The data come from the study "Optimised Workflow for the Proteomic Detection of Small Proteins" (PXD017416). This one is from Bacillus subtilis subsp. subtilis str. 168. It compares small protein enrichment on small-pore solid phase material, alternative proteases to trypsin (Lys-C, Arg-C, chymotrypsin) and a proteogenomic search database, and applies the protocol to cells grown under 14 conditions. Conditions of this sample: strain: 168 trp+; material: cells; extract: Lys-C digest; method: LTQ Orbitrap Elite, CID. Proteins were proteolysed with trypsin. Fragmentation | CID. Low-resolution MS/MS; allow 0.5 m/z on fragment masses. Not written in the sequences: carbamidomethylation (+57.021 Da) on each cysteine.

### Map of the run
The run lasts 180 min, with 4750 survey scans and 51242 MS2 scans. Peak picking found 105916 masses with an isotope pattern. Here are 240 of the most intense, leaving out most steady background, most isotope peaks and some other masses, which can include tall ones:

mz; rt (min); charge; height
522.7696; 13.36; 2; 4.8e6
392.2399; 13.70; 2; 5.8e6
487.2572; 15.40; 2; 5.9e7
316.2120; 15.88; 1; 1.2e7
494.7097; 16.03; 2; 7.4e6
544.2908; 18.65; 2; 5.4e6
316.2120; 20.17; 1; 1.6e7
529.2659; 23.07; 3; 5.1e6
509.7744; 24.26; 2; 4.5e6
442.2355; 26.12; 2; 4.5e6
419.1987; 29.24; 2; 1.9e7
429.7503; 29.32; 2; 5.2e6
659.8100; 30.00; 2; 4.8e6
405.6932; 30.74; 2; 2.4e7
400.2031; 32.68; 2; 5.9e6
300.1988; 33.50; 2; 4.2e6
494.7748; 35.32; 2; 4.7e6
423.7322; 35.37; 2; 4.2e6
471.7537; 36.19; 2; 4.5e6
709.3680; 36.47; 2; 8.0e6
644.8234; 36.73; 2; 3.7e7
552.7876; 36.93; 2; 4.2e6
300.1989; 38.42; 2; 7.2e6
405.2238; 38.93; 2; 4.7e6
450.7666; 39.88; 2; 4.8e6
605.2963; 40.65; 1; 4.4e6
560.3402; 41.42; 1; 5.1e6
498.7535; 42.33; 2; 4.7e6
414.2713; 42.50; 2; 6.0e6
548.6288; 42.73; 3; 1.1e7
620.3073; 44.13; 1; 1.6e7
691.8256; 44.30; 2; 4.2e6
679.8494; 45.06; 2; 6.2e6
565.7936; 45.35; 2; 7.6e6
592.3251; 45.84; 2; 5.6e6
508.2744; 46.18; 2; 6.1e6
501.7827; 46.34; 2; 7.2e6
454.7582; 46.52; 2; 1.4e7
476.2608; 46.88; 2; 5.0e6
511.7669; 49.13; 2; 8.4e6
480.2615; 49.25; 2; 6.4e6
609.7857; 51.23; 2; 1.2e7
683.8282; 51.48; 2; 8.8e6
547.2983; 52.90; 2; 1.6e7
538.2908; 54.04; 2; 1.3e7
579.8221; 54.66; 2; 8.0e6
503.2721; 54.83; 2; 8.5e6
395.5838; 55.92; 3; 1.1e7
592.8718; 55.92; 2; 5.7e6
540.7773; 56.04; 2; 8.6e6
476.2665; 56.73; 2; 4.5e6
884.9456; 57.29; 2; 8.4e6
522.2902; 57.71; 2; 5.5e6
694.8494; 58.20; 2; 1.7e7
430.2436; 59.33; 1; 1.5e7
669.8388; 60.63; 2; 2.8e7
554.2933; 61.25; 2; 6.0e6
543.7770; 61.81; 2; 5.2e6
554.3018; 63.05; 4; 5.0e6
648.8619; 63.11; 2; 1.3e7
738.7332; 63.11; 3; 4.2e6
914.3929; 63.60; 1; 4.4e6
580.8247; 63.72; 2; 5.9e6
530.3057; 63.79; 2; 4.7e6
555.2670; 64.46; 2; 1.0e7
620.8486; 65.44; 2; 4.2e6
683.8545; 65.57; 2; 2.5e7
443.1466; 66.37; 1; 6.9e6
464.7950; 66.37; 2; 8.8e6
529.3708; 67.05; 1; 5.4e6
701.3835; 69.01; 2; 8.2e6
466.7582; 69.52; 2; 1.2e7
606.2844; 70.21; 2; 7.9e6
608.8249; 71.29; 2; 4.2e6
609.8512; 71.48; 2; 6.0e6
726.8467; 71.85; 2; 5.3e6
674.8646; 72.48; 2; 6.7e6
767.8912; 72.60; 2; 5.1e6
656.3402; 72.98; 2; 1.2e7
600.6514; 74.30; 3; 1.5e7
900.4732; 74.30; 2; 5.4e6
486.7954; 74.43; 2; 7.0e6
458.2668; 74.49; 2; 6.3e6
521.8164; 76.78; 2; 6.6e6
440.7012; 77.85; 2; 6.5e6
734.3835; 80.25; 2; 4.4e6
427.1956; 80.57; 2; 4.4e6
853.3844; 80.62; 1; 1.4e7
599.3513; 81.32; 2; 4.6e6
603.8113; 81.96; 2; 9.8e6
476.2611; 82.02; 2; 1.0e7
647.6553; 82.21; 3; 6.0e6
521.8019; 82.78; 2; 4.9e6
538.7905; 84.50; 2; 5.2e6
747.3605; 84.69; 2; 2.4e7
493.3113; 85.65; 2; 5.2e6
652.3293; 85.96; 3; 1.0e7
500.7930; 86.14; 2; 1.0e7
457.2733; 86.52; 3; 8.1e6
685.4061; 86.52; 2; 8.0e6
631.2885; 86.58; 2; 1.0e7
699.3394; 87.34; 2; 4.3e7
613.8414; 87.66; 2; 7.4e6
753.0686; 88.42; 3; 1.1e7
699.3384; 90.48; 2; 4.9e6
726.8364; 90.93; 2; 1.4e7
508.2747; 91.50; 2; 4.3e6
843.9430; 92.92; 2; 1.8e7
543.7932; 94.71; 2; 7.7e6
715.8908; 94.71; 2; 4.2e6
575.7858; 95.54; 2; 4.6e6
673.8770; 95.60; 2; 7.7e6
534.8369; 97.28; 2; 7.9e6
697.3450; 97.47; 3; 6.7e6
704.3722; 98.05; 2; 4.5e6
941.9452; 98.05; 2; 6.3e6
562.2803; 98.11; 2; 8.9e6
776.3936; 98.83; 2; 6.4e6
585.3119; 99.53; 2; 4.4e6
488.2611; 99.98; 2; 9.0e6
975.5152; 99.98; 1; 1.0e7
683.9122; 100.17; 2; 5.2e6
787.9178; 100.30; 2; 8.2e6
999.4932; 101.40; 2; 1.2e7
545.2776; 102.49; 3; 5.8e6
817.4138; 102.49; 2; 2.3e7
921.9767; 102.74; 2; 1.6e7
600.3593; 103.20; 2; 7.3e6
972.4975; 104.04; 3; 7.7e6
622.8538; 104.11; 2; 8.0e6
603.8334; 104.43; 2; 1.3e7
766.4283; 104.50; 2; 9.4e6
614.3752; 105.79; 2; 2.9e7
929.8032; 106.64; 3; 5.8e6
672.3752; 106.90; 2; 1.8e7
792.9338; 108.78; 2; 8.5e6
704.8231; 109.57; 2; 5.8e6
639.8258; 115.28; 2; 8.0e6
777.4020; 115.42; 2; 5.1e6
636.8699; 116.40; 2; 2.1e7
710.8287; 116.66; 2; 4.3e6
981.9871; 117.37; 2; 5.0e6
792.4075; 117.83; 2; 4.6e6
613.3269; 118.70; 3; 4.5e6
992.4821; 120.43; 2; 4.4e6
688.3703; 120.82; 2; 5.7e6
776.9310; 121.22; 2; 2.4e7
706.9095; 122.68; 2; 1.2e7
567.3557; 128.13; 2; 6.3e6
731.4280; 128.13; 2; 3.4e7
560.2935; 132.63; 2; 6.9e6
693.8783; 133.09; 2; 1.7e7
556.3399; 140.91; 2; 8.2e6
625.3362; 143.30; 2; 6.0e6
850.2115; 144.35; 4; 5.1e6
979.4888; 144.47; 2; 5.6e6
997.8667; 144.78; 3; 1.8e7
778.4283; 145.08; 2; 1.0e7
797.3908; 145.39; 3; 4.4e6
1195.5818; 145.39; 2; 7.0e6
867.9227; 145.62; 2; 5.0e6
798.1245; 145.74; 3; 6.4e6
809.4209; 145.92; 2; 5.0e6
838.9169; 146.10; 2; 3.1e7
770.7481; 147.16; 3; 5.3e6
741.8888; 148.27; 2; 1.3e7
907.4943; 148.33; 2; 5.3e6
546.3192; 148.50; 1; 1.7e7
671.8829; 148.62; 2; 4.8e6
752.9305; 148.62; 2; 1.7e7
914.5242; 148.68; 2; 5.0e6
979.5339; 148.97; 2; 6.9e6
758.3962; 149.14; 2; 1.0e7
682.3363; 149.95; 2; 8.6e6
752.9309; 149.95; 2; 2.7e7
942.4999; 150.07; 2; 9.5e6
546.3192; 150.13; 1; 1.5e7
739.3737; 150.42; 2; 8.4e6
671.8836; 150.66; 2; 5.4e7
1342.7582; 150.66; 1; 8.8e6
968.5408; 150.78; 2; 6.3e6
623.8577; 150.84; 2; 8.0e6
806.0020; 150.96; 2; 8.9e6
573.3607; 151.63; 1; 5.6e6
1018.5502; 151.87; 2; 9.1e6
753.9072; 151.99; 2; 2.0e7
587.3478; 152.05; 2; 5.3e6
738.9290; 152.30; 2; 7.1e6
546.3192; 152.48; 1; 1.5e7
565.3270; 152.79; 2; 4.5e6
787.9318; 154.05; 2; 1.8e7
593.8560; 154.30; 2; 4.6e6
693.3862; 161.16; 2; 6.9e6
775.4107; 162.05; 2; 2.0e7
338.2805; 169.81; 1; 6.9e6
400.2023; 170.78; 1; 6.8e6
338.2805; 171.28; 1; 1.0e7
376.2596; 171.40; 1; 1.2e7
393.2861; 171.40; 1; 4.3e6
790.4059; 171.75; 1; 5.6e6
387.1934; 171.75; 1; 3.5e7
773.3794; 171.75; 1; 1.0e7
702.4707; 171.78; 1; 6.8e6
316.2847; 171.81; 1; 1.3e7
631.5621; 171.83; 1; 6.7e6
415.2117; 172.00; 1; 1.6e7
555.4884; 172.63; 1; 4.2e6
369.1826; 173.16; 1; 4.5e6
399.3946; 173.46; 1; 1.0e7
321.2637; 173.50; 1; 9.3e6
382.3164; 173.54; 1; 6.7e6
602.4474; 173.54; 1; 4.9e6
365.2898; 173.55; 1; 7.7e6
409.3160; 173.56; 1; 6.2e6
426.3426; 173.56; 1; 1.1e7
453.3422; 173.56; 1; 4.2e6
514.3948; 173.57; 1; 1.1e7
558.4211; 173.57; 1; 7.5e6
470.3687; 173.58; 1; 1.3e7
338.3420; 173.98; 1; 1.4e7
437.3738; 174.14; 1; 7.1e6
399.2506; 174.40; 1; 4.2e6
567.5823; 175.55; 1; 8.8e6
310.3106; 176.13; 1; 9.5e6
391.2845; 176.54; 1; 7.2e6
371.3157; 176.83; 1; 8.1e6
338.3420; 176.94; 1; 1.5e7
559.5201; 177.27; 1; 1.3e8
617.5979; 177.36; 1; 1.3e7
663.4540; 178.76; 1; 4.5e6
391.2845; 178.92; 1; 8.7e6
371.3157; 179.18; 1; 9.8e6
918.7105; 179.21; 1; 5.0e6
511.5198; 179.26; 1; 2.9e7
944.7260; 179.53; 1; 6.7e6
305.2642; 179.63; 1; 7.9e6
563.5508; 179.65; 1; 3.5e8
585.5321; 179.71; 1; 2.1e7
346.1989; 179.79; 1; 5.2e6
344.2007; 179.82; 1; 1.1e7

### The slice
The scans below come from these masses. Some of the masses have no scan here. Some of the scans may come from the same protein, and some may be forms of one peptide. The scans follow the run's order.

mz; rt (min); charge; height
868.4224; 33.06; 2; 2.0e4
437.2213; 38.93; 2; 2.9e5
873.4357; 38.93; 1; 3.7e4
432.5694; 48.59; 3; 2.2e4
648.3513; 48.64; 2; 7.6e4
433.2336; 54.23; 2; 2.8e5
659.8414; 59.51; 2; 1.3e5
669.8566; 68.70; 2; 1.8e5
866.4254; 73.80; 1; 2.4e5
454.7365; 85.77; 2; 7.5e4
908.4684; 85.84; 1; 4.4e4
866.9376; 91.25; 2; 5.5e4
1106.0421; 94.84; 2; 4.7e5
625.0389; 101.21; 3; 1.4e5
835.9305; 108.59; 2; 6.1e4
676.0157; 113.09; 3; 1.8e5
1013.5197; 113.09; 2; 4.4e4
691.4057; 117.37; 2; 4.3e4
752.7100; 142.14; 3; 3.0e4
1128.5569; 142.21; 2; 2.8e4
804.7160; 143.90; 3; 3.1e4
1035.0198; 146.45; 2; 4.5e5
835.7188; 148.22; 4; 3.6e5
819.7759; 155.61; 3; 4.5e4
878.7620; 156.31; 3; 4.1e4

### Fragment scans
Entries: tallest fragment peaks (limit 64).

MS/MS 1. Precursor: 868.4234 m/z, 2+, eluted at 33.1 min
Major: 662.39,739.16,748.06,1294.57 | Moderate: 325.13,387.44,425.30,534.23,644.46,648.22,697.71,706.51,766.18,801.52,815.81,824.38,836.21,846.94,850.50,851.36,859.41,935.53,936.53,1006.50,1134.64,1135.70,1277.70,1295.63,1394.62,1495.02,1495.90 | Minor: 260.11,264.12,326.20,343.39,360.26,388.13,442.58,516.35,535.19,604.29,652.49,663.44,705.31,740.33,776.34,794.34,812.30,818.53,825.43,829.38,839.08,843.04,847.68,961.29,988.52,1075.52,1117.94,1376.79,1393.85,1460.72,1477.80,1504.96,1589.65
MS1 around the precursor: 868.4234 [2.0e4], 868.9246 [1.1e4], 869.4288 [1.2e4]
Identified fragments:
325.13,b3-H2O
343.39,b3
388.13,y3-NH3
425.30,b4-NH3
516.35,y4-H2O
534.23,y4
535.19,y4 M+1
644.46,y5-H2O
662.39,y5
663.44,y5 M+1
697.71,y11²⁺
748.06,y12²⁺
801.52,b7
859.41,parent-H2O²⁺
935.53,y7
936.53,y7 M+1
988.52,y8-H2O
1006.50,y8
1134.64,y9
1135.70,y9 M+1
1294.57,y10
1295.63,y10 M+1
1376.79,y11-NH3
1393.85,y11
1460.72,b12
1477.80,y12-NH3
1589.65,b13
Candidates: {"LQTVCQACIKEEEK": "99%"}
From: Uncharacterized protein YvyF (yvyF, P39807)

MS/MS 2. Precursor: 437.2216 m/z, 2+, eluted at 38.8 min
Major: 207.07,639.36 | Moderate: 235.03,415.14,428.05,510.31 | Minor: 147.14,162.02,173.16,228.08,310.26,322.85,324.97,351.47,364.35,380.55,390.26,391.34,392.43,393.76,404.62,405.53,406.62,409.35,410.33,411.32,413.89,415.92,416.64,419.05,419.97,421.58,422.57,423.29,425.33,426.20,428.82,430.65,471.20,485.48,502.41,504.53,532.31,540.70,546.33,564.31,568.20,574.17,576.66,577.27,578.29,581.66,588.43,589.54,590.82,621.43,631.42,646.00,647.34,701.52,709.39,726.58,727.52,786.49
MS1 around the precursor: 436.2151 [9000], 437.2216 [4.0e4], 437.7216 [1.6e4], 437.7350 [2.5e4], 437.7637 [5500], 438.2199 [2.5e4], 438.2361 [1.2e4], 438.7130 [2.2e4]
Identified fragments:
147.14,y1
207.07,a2
235.03,b2
310.26,y2
364.35,b3
392.43,y3-NH3
393.76,y6²⁺
409.35,y3
428.05,parent-H2O²⁺
510.31,y4
621.43,y5-H2O
639.36,y5
709.39,b6-H2O
727.52,b6
Candidates: {"SFETVYK": "99%"}
From: Uncharacterized protein YvyF (yvyF, P39807)

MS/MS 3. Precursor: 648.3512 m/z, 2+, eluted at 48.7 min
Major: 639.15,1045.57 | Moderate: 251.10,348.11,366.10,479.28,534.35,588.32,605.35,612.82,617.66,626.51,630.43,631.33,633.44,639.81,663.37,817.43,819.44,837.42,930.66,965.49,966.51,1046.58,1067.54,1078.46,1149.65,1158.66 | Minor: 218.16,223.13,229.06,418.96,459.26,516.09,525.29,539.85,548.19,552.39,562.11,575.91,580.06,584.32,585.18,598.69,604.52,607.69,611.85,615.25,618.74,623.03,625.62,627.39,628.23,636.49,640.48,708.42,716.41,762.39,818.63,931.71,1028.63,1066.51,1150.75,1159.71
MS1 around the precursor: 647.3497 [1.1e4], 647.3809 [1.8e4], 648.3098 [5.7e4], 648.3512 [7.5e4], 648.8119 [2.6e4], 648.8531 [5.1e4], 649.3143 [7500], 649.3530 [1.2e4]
Identified fragments:
218.16,y2
223.13,a2
251.10,b2
348.11,b3-H2O
366.10,b3
459.26,y4
479.28,b4
539.85,b9²⁺
552.39,a5
580.06,y10²⁺
588.32,y5
639.15,parent-H2O²⁺
708.42,b6
716.41,y6
817.43,y7
819.44,b7-H2O
837.42,b7
930.66,y8
931.71,y8 M+1
965.49,b8
966.51,b8 M+1
1028.63,y9-NH3
1045.57,y9
1046.58,y9 M+1
1078.46,b9
1149.65,b10
1150.75,b10 M+1
1158.66,y10
1159.71,y10 M+1
Candidates: {"HLDLTQEQLAK": "99%"}
From: Stage 0 sporulation protein J (spo0J, P26497)

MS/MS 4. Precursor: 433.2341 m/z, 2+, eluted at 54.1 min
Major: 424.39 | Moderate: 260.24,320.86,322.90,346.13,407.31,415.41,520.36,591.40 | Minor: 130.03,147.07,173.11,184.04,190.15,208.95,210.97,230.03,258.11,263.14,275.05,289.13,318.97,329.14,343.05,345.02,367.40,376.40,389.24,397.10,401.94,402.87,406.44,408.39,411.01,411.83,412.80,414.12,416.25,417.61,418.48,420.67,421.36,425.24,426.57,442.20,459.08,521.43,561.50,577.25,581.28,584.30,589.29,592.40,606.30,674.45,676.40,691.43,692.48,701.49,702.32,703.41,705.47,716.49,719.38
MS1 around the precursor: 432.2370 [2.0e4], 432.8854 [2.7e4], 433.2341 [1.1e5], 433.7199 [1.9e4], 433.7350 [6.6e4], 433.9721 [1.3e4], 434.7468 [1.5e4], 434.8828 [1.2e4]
Identified fragments:
147.07,y1
258.11,b2-NH3
260.24,y2
275.05,b2
329.14,b3-NH3
346.13,b3
389.24,y3-H2O
407.31,y3
408.39,y3 M+1
424.39,parent-H2O²⁺
442.20,b4-NH3
520.36,y4
521.43,y4 M+1
589.29,b5-NH3
591.40,y5
592.40,y5 M+1
606.30,b5
702.32,b6-NH3
703.41,b6-NH3 M+1
705.47,y6
719.38,b6
Candidates: {"CNALFLK": "99%"}
From: Uncharacterized protein YvyF (yvyF, P39807)

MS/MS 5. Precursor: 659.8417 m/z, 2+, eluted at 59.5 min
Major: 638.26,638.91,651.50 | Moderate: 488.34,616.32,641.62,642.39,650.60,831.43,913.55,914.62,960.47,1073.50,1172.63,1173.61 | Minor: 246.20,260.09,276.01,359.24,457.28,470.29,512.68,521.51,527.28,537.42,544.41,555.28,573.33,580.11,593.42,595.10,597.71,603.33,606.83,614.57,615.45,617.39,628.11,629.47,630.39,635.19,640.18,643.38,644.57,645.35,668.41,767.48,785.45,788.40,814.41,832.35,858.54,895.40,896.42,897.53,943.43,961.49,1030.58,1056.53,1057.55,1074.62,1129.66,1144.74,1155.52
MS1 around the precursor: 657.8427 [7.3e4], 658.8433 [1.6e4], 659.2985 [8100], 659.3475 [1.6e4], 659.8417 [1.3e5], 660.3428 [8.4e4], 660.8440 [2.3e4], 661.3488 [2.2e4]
Identified fragments:
246.20,y2
260.09,b2-H2O
359.24,y3
457.28,y8²⁺
470.29,y4-H2O
488.34,y4
603.33,y5
814.41,b7-NH3
831.43,b7
832.35,b7 M+1
913.55,y8
914.62,y8 M+1
943.43,b8-NH3
960.47,b8
961.49,b8 M+1
1056.53,b9-NH3
1073.50,b9
1074.62,b9 M+1
1155.52,b10-NH3
1172.63,b10
1173.61,b10 M+1
Candidates: {"(+43.01)-SFQPGRDELVK": "85%"}
From: Xanthine phosphoribosyltransferase (xpt, P42085)

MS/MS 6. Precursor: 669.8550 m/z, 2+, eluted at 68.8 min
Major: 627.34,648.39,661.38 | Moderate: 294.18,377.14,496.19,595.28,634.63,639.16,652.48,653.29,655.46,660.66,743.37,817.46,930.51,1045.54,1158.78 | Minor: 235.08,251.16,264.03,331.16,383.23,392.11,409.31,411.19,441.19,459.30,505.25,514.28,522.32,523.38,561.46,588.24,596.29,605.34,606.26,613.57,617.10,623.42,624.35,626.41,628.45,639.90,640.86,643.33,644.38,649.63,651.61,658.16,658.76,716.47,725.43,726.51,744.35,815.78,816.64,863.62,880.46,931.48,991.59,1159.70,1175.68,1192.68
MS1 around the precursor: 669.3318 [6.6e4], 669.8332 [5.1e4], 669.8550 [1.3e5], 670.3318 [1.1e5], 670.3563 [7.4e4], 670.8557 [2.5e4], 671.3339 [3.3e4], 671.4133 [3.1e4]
Against scan 3, this peptide measures about 43.01 Da heavier. Recurring here: scan 3's y4, y6, y7, y8, y9 and y10. Shifted by that mass: scan 3's b2 to 294.18, b4 to 522.32, b7 to 880.46, b10 to 1192.68.
Identified fragments:
294.18,b2
331.16,y3
459.30,y4
522.32,b4
605.34,b5-H2O
623.42,b5
660.66,parent-H2O²⁺
716.47,y6
817.46,y7
880.46,b7
930.51,y8
931.48,y8 M+1
1045.54,y9
1158.78,y10
1159.70,y10 M+1
1175.68,b10-NH3
1192.68,b10
Candidates: {"(+43.01)-HLDLTQEQLAK": "85%"}
From: Stage 0 sporulation protein J (spo0J, P26497)

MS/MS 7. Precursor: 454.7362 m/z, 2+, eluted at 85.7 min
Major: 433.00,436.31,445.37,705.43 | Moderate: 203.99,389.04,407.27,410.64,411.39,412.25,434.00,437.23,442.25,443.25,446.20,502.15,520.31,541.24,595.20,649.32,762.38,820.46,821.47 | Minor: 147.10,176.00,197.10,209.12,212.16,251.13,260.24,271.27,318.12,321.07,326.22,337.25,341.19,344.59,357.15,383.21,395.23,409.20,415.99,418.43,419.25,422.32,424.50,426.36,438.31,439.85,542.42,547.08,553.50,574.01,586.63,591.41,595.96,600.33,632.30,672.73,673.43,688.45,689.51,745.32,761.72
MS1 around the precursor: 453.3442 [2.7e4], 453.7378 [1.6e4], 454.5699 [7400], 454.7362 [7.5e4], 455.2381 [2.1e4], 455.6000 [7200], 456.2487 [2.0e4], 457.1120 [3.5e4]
Relative to scan 4, this peptide measures about 43.00 Da heavier. The peaks in common include scan 4's y1, y2, y3, y4, y5 and y6. Shifted by that mass: that scan's b2 to 318.12, b3 to 389.04, b5 to 649.32, b6 to 762.38.
Identified fragments:
147.10,y1
176.00,a1
203.99,b1
260.24,y2
318.12,b2
389.04,b3
407.27,y3
445.37,parent-H2O²⁺
502.15,b4
520.31,y4
591.41,y5
632.30,b5-NH3
649.32,b5
688.45,y6-NH3
705.43,y6
745.32,b6-NH3
762.38,b6
Candidates: {"(+43.01)-CNALFLK": "90%"}
From: Uncharacterized protein YvyF (yvyF, P39807)

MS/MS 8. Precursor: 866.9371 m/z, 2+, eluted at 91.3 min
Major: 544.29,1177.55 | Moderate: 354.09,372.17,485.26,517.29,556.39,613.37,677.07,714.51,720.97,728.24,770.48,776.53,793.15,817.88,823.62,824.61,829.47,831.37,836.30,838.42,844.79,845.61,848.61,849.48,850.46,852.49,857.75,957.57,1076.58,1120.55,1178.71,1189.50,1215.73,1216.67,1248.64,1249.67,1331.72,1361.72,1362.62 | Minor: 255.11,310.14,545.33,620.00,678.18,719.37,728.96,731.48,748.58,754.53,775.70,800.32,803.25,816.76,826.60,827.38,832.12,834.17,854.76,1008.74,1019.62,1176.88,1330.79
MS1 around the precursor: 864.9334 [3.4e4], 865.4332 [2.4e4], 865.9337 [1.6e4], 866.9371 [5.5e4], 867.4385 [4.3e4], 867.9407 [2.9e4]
Identified fragments:
255.11,b3-H2O
310.14,y2
372.17,b4
485.26,b5
544.29,y4
545.33,y4 M+1
556.39,b6
613.37,b7
714.51,y6
776.53,b8
829.47,y7
957.57,y8
1019.62,b10
1076.58,b11
1120.55,y9
1177.55,y10
1178.71,y10 M+1
1189.50,b12
1248.64,y11
1249.67,y11 M+1
1361.72,y12
1362.62,y12 M+1
Candidates: {"(+43.01)-GATVLAGYQDGIPHYK": "85%"}
From: Penicillin-binding protein H (pbpH, Q796K8)

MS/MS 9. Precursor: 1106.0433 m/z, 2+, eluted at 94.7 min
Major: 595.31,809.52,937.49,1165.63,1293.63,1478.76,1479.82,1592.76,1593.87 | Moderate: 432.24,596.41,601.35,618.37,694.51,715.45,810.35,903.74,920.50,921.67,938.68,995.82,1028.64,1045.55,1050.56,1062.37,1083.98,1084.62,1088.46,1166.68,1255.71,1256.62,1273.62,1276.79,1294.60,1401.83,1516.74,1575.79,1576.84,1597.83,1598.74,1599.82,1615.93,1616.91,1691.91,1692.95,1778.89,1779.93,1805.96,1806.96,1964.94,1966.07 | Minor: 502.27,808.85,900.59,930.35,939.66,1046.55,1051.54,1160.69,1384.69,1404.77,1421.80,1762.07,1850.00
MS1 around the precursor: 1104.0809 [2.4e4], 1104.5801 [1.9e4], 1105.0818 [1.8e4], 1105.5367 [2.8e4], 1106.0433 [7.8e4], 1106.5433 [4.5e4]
Identified fragments: -
Candidates: none found

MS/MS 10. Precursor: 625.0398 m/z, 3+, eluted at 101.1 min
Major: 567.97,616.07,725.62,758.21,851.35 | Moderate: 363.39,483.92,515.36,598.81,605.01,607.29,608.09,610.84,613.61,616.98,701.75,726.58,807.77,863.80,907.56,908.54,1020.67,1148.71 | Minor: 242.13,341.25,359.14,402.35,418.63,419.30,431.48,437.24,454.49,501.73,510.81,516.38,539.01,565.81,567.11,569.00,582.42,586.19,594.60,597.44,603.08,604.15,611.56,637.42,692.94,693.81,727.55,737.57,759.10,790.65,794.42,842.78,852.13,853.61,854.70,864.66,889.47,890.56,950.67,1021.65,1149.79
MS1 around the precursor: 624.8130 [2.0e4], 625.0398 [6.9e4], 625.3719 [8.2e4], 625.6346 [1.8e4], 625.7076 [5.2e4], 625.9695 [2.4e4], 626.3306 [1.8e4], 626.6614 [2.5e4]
Identified fragments:
242.13,b2-H2O
341.25,b3-H2O
359.14,b3
363.39,y6²⁺
402.35,y3
454.49,b8²⁺
483.92,y8²⁺
510.81,b9²⁺
515.36,y4
516.38,y4 M+1
567.97,y15³⁺
582.42,b5-H2O
611.56,y5-NH3
637.42,y11²⁺
701.75,y12²⁺
725.62,y6
726.58,y6 M+1
737.57,b6
758.21,y13²⁺
794.42,b7
807.77,y14²⁺
851.35,y15²⁺
853.61,y7
854.70,y7 M+1
907.56,b8
908.54,b8 M+1
1020.67,b9
1021.65,b9 M+1
1148.71,b10
1149.79,b10 M+1
Candidates: {"(+43.01)-ESVLQHGILQPLIVRK": "85%"}
From: Stage 0 sporulation protein J (spo0J, P26497)

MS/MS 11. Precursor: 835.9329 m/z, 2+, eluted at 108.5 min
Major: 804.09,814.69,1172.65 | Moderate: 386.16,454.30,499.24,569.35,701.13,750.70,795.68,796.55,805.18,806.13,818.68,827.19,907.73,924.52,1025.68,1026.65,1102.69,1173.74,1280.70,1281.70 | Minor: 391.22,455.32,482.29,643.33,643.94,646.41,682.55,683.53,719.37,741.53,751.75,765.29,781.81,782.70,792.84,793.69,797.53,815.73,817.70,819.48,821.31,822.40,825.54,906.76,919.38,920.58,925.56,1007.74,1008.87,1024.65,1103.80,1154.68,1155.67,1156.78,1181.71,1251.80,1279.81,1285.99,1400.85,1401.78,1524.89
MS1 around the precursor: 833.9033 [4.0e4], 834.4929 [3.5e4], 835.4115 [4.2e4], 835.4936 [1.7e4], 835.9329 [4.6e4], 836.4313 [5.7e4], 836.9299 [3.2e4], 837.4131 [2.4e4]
Identified fragments:
386.16,b3
454.30,y4
455.32,y4 M+1
482.29,b4-NH3
499.24,b4
569.35,y5
643.33,y11²⁺
646.41,b5
682.55,y6
701.13,y12²⁺
719.37,a6
750.70,y13²⁺
796.55,y7
797.53,y7 M+1
827.19,parent-H2O²⁺
924.52,y8
925.56,y8 M+1
1025.68,y9
1026.65,y9 M+1
1102.69,b9
1103.80,b9 M+1
1154.68,y10-H2O
1155.67,y10-NH3
1156.78,y10-NH3 M+1
1172.65,y10
1173.74,y10 M+1
1400.85,y12
1401.78,y12 M+1
1524.89,b13
Candidates: {"(+43.01)-QVDIFTQNIDGLHK": "90%"}
From: NAD-dependent protein deacetylase (cobB, O07595)

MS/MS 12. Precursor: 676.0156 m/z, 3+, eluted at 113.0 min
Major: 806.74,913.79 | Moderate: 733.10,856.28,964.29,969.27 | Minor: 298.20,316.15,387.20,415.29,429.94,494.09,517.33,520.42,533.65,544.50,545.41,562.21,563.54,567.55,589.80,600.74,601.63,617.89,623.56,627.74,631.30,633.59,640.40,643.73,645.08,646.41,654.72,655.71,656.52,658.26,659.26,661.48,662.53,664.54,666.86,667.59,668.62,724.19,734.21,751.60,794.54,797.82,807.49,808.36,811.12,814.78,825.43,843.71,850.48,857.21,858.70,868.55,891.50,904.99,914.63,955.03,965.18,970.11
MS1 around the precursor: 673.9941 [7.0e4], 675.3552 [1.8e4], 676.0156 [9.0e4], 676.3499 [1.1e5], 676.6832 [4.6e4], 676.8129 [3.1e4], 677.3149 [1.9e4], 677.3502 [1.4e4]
Identified fragments:
298.20,b3-H2O
316.15,b3
415.29,b4
562.21,b5
567.55,y10²⁺
617.89,y11²⁺
646.41,y5
668.62,y12²⁺
733.10,y13²⁺
806.74,y14²⁺
856.28,y15²⁺
913.79,y16²⁺
964.29,y17²⁺
Candidates: {"VTDVFETTFGAPDMRLVK": "99%"}
From: Uncharacterized protein YhfF (yhfF, O07604)

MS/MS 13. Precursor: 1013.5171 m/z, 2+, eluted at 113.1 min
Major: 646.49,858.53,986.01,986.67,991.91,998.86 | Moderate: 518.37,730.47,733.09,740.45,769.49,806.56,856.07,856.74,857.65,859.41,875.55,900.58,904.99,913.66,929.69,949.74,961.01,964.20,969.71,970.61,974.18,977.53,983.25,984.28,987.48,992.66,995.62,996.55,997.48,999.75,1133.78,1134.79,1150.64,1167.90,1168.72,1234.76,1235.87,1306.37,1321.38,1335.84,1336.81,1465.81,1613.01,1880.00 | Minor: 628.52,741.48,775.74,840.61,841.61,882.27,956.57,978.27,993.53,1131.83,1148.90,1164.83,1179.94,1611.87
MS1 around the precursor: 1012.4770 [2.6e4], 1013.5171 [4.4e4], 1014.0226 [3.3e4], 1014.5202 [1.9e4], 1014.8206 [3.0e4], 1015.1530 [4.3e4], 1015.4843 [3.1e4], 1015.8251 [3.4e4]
Same neutral mass as scan 12, in a different charge state and at about the same time. Recurring here: that scan's y5, y13²⁺, y14²⁺, y15²⁺, y16²⁺ and y17²⁺.
Identified fragments:
628.52,y5-H2O
646.49,y5
733.09,y13²⁺
806.56,y14²⁺
840.61,y7-H2O
856.07,y15²⁺
858.53,y7
859.41,y7 M+1
875.55,b8-H2O
913.66,y16²⁺
929.69,y8
964.20,y17²⁺
986.67,y9
987.48,y9 M+1
1133.78,y10
1134.79,y10 M+1
1150.64,b11-H2O
1168.72,b11
1234.76,y11
1235.87,y11 M+1
1335.84,y12
1336.81,y12 M+1
1611.87,y14
1613.01,y14 M+1
1880.00,b17
Candidates: {"VTDVFETTFGAPDMRLVK": "99%"}
From: Uncharacterized protein YhfF (yhfF, O07604)

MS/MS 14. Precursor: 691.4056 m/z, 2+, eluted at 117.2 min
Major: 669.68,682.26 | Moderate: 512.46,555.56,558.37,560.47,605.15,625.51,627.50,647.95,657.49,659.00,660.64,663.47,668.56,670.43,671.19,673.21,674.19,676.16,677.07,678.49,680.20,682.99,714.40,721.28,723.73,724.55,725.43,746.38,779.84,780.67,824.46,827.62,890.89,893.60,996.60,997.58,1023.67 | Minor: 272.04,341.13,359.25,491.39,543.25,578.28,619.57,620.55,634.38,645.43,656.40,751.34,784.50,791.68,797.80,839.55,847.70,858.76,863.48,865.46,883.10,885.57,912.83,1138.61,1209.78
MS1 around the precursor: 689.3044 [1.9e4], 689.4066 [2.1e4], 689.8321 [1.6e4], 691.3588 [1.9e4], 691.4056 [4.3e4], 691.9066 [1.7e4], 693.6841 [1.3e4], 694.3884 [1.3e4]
Identified fragments:
341.13,b3-H2O
359.25,b3
512.46,y10²⁺
555.56,b5
558.37,y5
619.57,y12²⁺
657.49,y6
668.56,b6
682.26,parent-H2O²⁺
714.40,y7
824.46,b8
827.62,y8
1023.67,y10
Candidates: {"(+43.01)-TTLPVIGVPVQSK": "85%"}
From: N5-carboxyaminoimidazole ribonucleotide mutase (purE, P12044)

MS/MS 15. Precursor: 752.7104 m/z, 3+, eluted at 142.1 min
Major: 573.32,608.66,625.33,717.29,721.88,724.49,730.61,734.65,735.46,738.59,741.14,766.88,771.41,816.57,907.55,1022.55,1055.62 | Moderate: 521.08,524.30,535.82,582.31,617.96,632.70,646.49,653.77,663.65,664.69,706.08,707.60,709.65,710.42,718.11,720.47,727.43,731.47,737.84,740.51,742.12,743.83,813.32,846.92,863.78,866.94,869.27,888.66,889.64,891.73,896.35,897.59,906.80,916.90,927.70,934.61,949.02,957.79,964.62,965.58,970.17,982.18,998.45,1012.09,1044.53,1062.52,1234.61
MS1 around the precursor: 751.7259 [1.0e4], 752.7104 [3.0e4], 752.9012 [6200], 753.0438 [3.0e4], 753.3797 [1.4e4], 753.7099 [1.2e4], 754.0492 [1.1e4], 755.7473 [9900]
Identified fragments:
524.30,y4
582.31,b9²⁺
617.96,b10²⁺
625.33,y5
646.49,b11²⁺
724.49,y6
743.83,y13²⁺
766.88,b13²⁺
771.41,b6
816.57,b14²⁺
866.94,b15²⁺
934.61,b7
965.58,y8
1022.55,y9
1044.53,b8-H2O
1055.62,b18²⁺
1062.52,b8
1234.61,b10
Candidates: {"(+43.01)-DELRDVYQTAGQLVTVYDK": "70%"}
From: Uncharacterized protein YhfF (yhfF, O07604), if the peptide is right

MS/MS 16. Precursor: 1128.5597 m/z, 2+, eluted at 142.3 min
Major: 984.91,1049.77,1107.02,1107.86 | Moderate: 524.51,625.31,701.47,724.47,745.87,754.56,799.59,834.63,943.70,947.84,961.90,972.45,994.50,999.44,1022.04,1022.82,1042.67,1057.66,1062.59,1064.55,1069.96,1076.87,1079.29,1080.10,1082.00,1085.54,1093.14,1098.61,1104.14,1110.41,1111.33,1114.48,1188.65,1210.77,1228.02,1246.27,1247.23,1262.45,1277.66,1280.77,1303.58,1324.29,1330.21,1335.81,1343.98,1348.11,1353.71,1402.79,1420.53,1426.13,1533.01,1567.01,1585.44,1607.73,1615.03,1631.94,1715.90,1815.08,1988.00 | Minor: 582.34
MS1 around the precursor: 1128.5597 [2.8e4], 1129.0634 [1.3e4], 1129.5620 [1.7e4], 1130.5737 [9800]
Identified fragments:
524.51,y4
625.31,y5
724.47,y6
754.56,b6-NH3
984.91,y17²⁺
1049.77,y18²⁺
1062.59,b8
1402.79,b12-NH3
1533.01,b13
1631.94,b14
1715.90,b15-NH3
1815.08,b16-NH3
Candidates: {"(+43.01)-DELRDVYQTAGQLVTVYDK": "35%"}
From: Uncharacterized protein YhfF (yhfF, O07604), if the peptide is right

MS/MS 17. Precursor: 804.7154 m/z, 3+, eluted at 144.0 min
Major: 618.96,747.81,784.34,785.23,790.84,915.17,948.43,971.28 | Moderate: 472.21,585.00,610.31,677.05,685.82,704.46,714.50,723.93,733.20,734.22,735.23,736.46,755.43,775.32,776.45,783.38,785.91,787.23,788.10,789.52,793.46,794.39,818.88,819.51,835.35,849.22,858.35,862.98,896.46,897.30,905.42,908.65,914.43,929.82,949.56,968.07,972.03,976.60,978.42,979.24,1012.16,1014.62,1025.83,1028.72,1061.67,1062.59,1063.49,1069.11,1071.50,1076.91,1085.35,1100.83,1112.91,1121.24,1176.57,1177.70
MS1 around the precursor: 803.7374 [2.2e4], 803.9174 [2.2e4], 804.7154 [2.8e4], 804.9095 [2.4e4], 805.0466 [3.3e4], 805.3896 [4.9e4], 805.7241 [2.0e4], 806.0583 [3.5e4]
Identified fragments:
472.21,b4
618.96,y11²⁺
704.46,y6
733.20,b13²⁺ or y13²⁺
747.81,y20³⁺
789.52,y14²⁺
819.51,y7
835.35,b7
914.43,y16²⁺
948.43,y8
949.56,y8 M+1
971.28,y17²⁺
1061.67,b9
1069.11,b19²⁺
1085.35,y19²⁺
1176.57,b10
1177.70,b10 M+1
Candidates: {"(+43.01)-EADLILHLIDSSNEDYAGHEK": "85%"}
From: GTPase HflX (hflX, P94478)

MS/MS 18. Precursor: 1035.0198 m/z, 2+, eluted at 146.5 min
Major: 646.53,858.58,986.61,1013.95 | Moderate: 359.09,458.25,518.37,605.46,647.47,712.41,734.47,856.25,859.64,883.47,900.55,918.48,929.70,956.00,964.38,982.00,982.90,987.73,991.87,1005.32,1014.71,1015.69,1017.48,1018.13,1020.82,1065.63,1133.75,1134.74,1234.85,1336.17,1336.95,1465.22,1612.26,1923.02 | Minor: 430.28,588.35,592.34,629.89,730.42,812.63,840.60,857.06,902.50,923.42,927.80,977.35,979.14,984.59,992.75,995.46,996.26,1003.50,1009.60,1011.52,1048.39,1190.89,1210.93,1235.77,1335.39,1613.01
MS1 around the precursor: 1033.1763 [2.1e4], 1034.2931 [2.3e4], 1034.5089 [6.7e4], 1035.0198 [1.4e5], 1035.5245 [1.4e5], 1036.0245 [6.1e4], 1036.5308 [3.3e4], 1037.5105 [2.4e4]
Compared with scan 12, this peptide measures about 43.00 Da heavier. Recurring here: scan 12's y5 and y17²⁺. Moved by the same mass: that scan's b3 to 359.09, b4 to 458.25, b5 to 605.46.
Identified fragments:
359.09,b3
430.28,a4
458.25,b4
605.46,b5
646.53,y5
647.47,y5 M+1
734.47,b6
840.60,y7-H2O
856.25,y15²⁺ or b15²⁺
858.58,y7
859.64,y7 M+1
918.48,b8-H2O
929.70,y8
964.38,y17²⁺
986.61,y9
987.73,y9 M+1
1065.63,b9-H2O
1133.75,y10
1134.74,y10 M+1
1234.85,y11
1235.77,y11 M+1
1923.02,b17
Candidates: {"(+43.01)-VTDVFETTFGAPDMRLVK": "85%"}
From: Uncharacterized protein YhfF (yhfF, O07604)

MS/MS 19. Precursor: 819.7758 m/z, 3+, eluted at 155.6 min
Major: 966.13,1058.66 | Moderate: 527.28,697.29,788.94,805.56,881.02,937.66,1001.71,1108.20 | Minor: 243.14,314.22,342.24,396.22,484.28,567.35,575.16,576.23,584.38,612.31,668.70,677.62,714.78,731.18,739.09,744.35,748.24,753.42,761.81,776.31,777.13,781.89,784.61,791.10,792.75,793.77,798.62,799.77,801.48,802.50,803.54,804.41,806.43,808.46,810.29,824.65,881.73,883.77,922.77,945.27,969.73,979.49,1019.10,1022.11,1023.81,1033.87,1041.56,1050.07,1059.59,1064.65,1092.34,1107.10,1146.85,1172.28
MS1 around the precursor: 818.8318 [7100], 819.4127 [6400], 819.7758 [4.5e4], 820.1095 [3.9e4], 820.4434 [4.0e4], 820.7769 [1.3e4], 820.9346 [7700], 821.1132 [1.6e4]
Identified fragments:
243.14,b3
342.24,b4
527.28,b6
584.38,b7 or y5-H2O
697.29,b8
753.42,y13²⁺
788.94,y14²⁺
824.65,y15²⁺
881.02,y16²⁺
937.66,y17²⁺
966.13,y18²⁺
1001.71,y19²⁺
1058.66,y20²⁺
1064.65,y9
1108.20,y21²⁺
1172.28,y23²⁺
Candidates: {"(+43.01)-AGAVNAGLLAAQILSAFDEDLARK": "90%"}
From: N5-carboxyaminoimidazole ribonucleotide mutase (purE, P12044)

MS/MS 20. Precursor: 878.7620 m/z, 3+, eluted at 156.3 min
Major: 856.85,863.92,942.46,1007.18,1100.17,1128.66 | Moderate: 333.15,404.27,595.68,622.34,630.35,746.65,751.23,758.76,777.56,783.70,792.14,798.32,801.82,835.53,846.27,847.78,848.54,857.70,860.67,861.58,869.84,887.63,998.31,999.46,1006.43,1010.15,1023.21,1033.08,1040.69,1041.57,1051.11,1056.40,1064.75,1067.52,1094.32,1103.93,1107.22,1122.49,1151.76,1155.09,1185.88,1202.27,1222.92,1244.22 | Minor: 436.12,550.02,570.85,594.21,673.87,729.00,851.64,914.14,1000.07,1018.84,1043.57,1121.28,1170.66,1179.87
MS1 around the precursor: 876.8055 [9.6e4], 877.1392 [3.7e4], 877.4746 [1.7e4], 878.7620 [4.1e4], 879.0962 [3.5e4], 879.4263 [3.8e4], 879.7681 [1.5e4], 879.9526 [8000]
Identified fragments:
333.15,y3
404.27,y4
436.12,b4
622.34,b5
630.35,y6
751.23,b6
856.85,y16²⁺
914.14,y17²⁺
942.46,y18²⁺
999.46,y9
1007.18,y19²⁺
1100.17,y20²⁺
1107.22,b20-H2O²⁺
1128.66,y21²⁺
1151.76,b21²⁺
1202.27,y22²⁺
Candidates: {"(+43.01)-STFGWEGDDGLGEQLIQQILAGEK": "85%"}
From: Uncharacterized protein YhfF (yhfF, O07604)

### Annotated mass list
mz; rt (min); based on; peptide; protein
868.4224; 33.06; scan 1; LQTVCQACIKEEEK; yvyF
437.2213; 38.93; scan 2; SFETVYK; yvyF
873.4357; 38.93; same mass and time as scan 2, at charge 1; SFETVYK; yvyF
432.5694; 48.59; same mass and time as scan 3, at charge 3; HLDLTQEQLAK; spo0J
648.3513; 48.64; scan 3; HLDLTQEQLAK; spo0J
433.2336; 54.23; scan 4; CNALFLK; yvyF
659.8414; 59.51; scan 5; (+43.01)-SFQPGRDELVK; xpt
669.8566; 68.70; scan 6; (+43.01)-HLDLTQEQLAK; spo0J
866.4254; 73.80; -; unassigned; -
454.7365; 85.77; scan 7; (+43.01)-CNALFLK; yvyF
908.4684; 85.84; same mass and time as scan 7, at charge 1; (+43.01)-CNALFLK; yvyF
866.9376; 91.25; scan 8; (+43.01)-GATVLAGYQDGIPHYK; pbpH
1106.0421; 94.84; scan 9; unassigned; -
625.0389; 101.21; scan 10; (+43.01)-ESVLQHGILQPLIVRK; spo0J
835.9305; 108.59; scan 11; (+43.01)-QVDIFTQNIDGLHK; cobB
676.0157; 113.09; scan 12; VTDVFETTFGAPDMRLVK; yhfF
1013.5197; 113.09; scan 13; VTDVFETTFGAPDMRLVK; yhfF
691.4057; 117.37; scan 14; (+43.01)-TTLPVIGVPVQSK; purE
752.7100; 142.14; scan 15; (+43.01)-DELRDVYQTAGQLVTVYDK (uncertain); yhfF, if the peptide is right
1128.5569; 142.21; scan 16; (+43.01)-DELRDVYQTAGQLVTVYDK (only a guess); yhfF, if the peptide is right
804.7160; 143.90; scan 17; (+43.01)-EADLILHLIDSSNEDYAGHEK; hflX
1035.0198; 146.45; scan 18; (+43.01)-VTDVFETTFGAPDMRLVK; yhfF
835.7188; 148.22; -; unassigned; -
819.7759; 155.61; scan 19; (+43.01)-AGAVNAGLLAAQILSAFDEDLARK; purE
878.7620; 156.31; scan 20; (+43.01)-STFGWEGDDGLGEQLIQQILAGEK; yhfF

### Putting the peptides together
- Scans 1, 2, 4 and 7: 3 peptides of Uncharacterized protein YvyF (yvyF, P39807). These scans cover residues 10-16 and 19-39 of its 139 residues.
- Scans 3, 6 and 10: 2 peptides of Stage 0 sporulation protein J (spo0J, P26497). These scans cover residues 52-67 and 133-143 of its 282 residues.
- Scans 12, 13, 18 and 20: 2 peptides of Uncharacterized protein YhfF (yhfF, O07604). These scans cover residues 8-31 and 72-89 of its 135 residues. Scans 15 and 16 may belong here too.
- Scans 14 and 19: 2 peptides of N5-carboxyaminoimidazole ribonucleotide mutase (purE, P12044). These scans cover residues 79-91 and 119-142 of its 162 residues.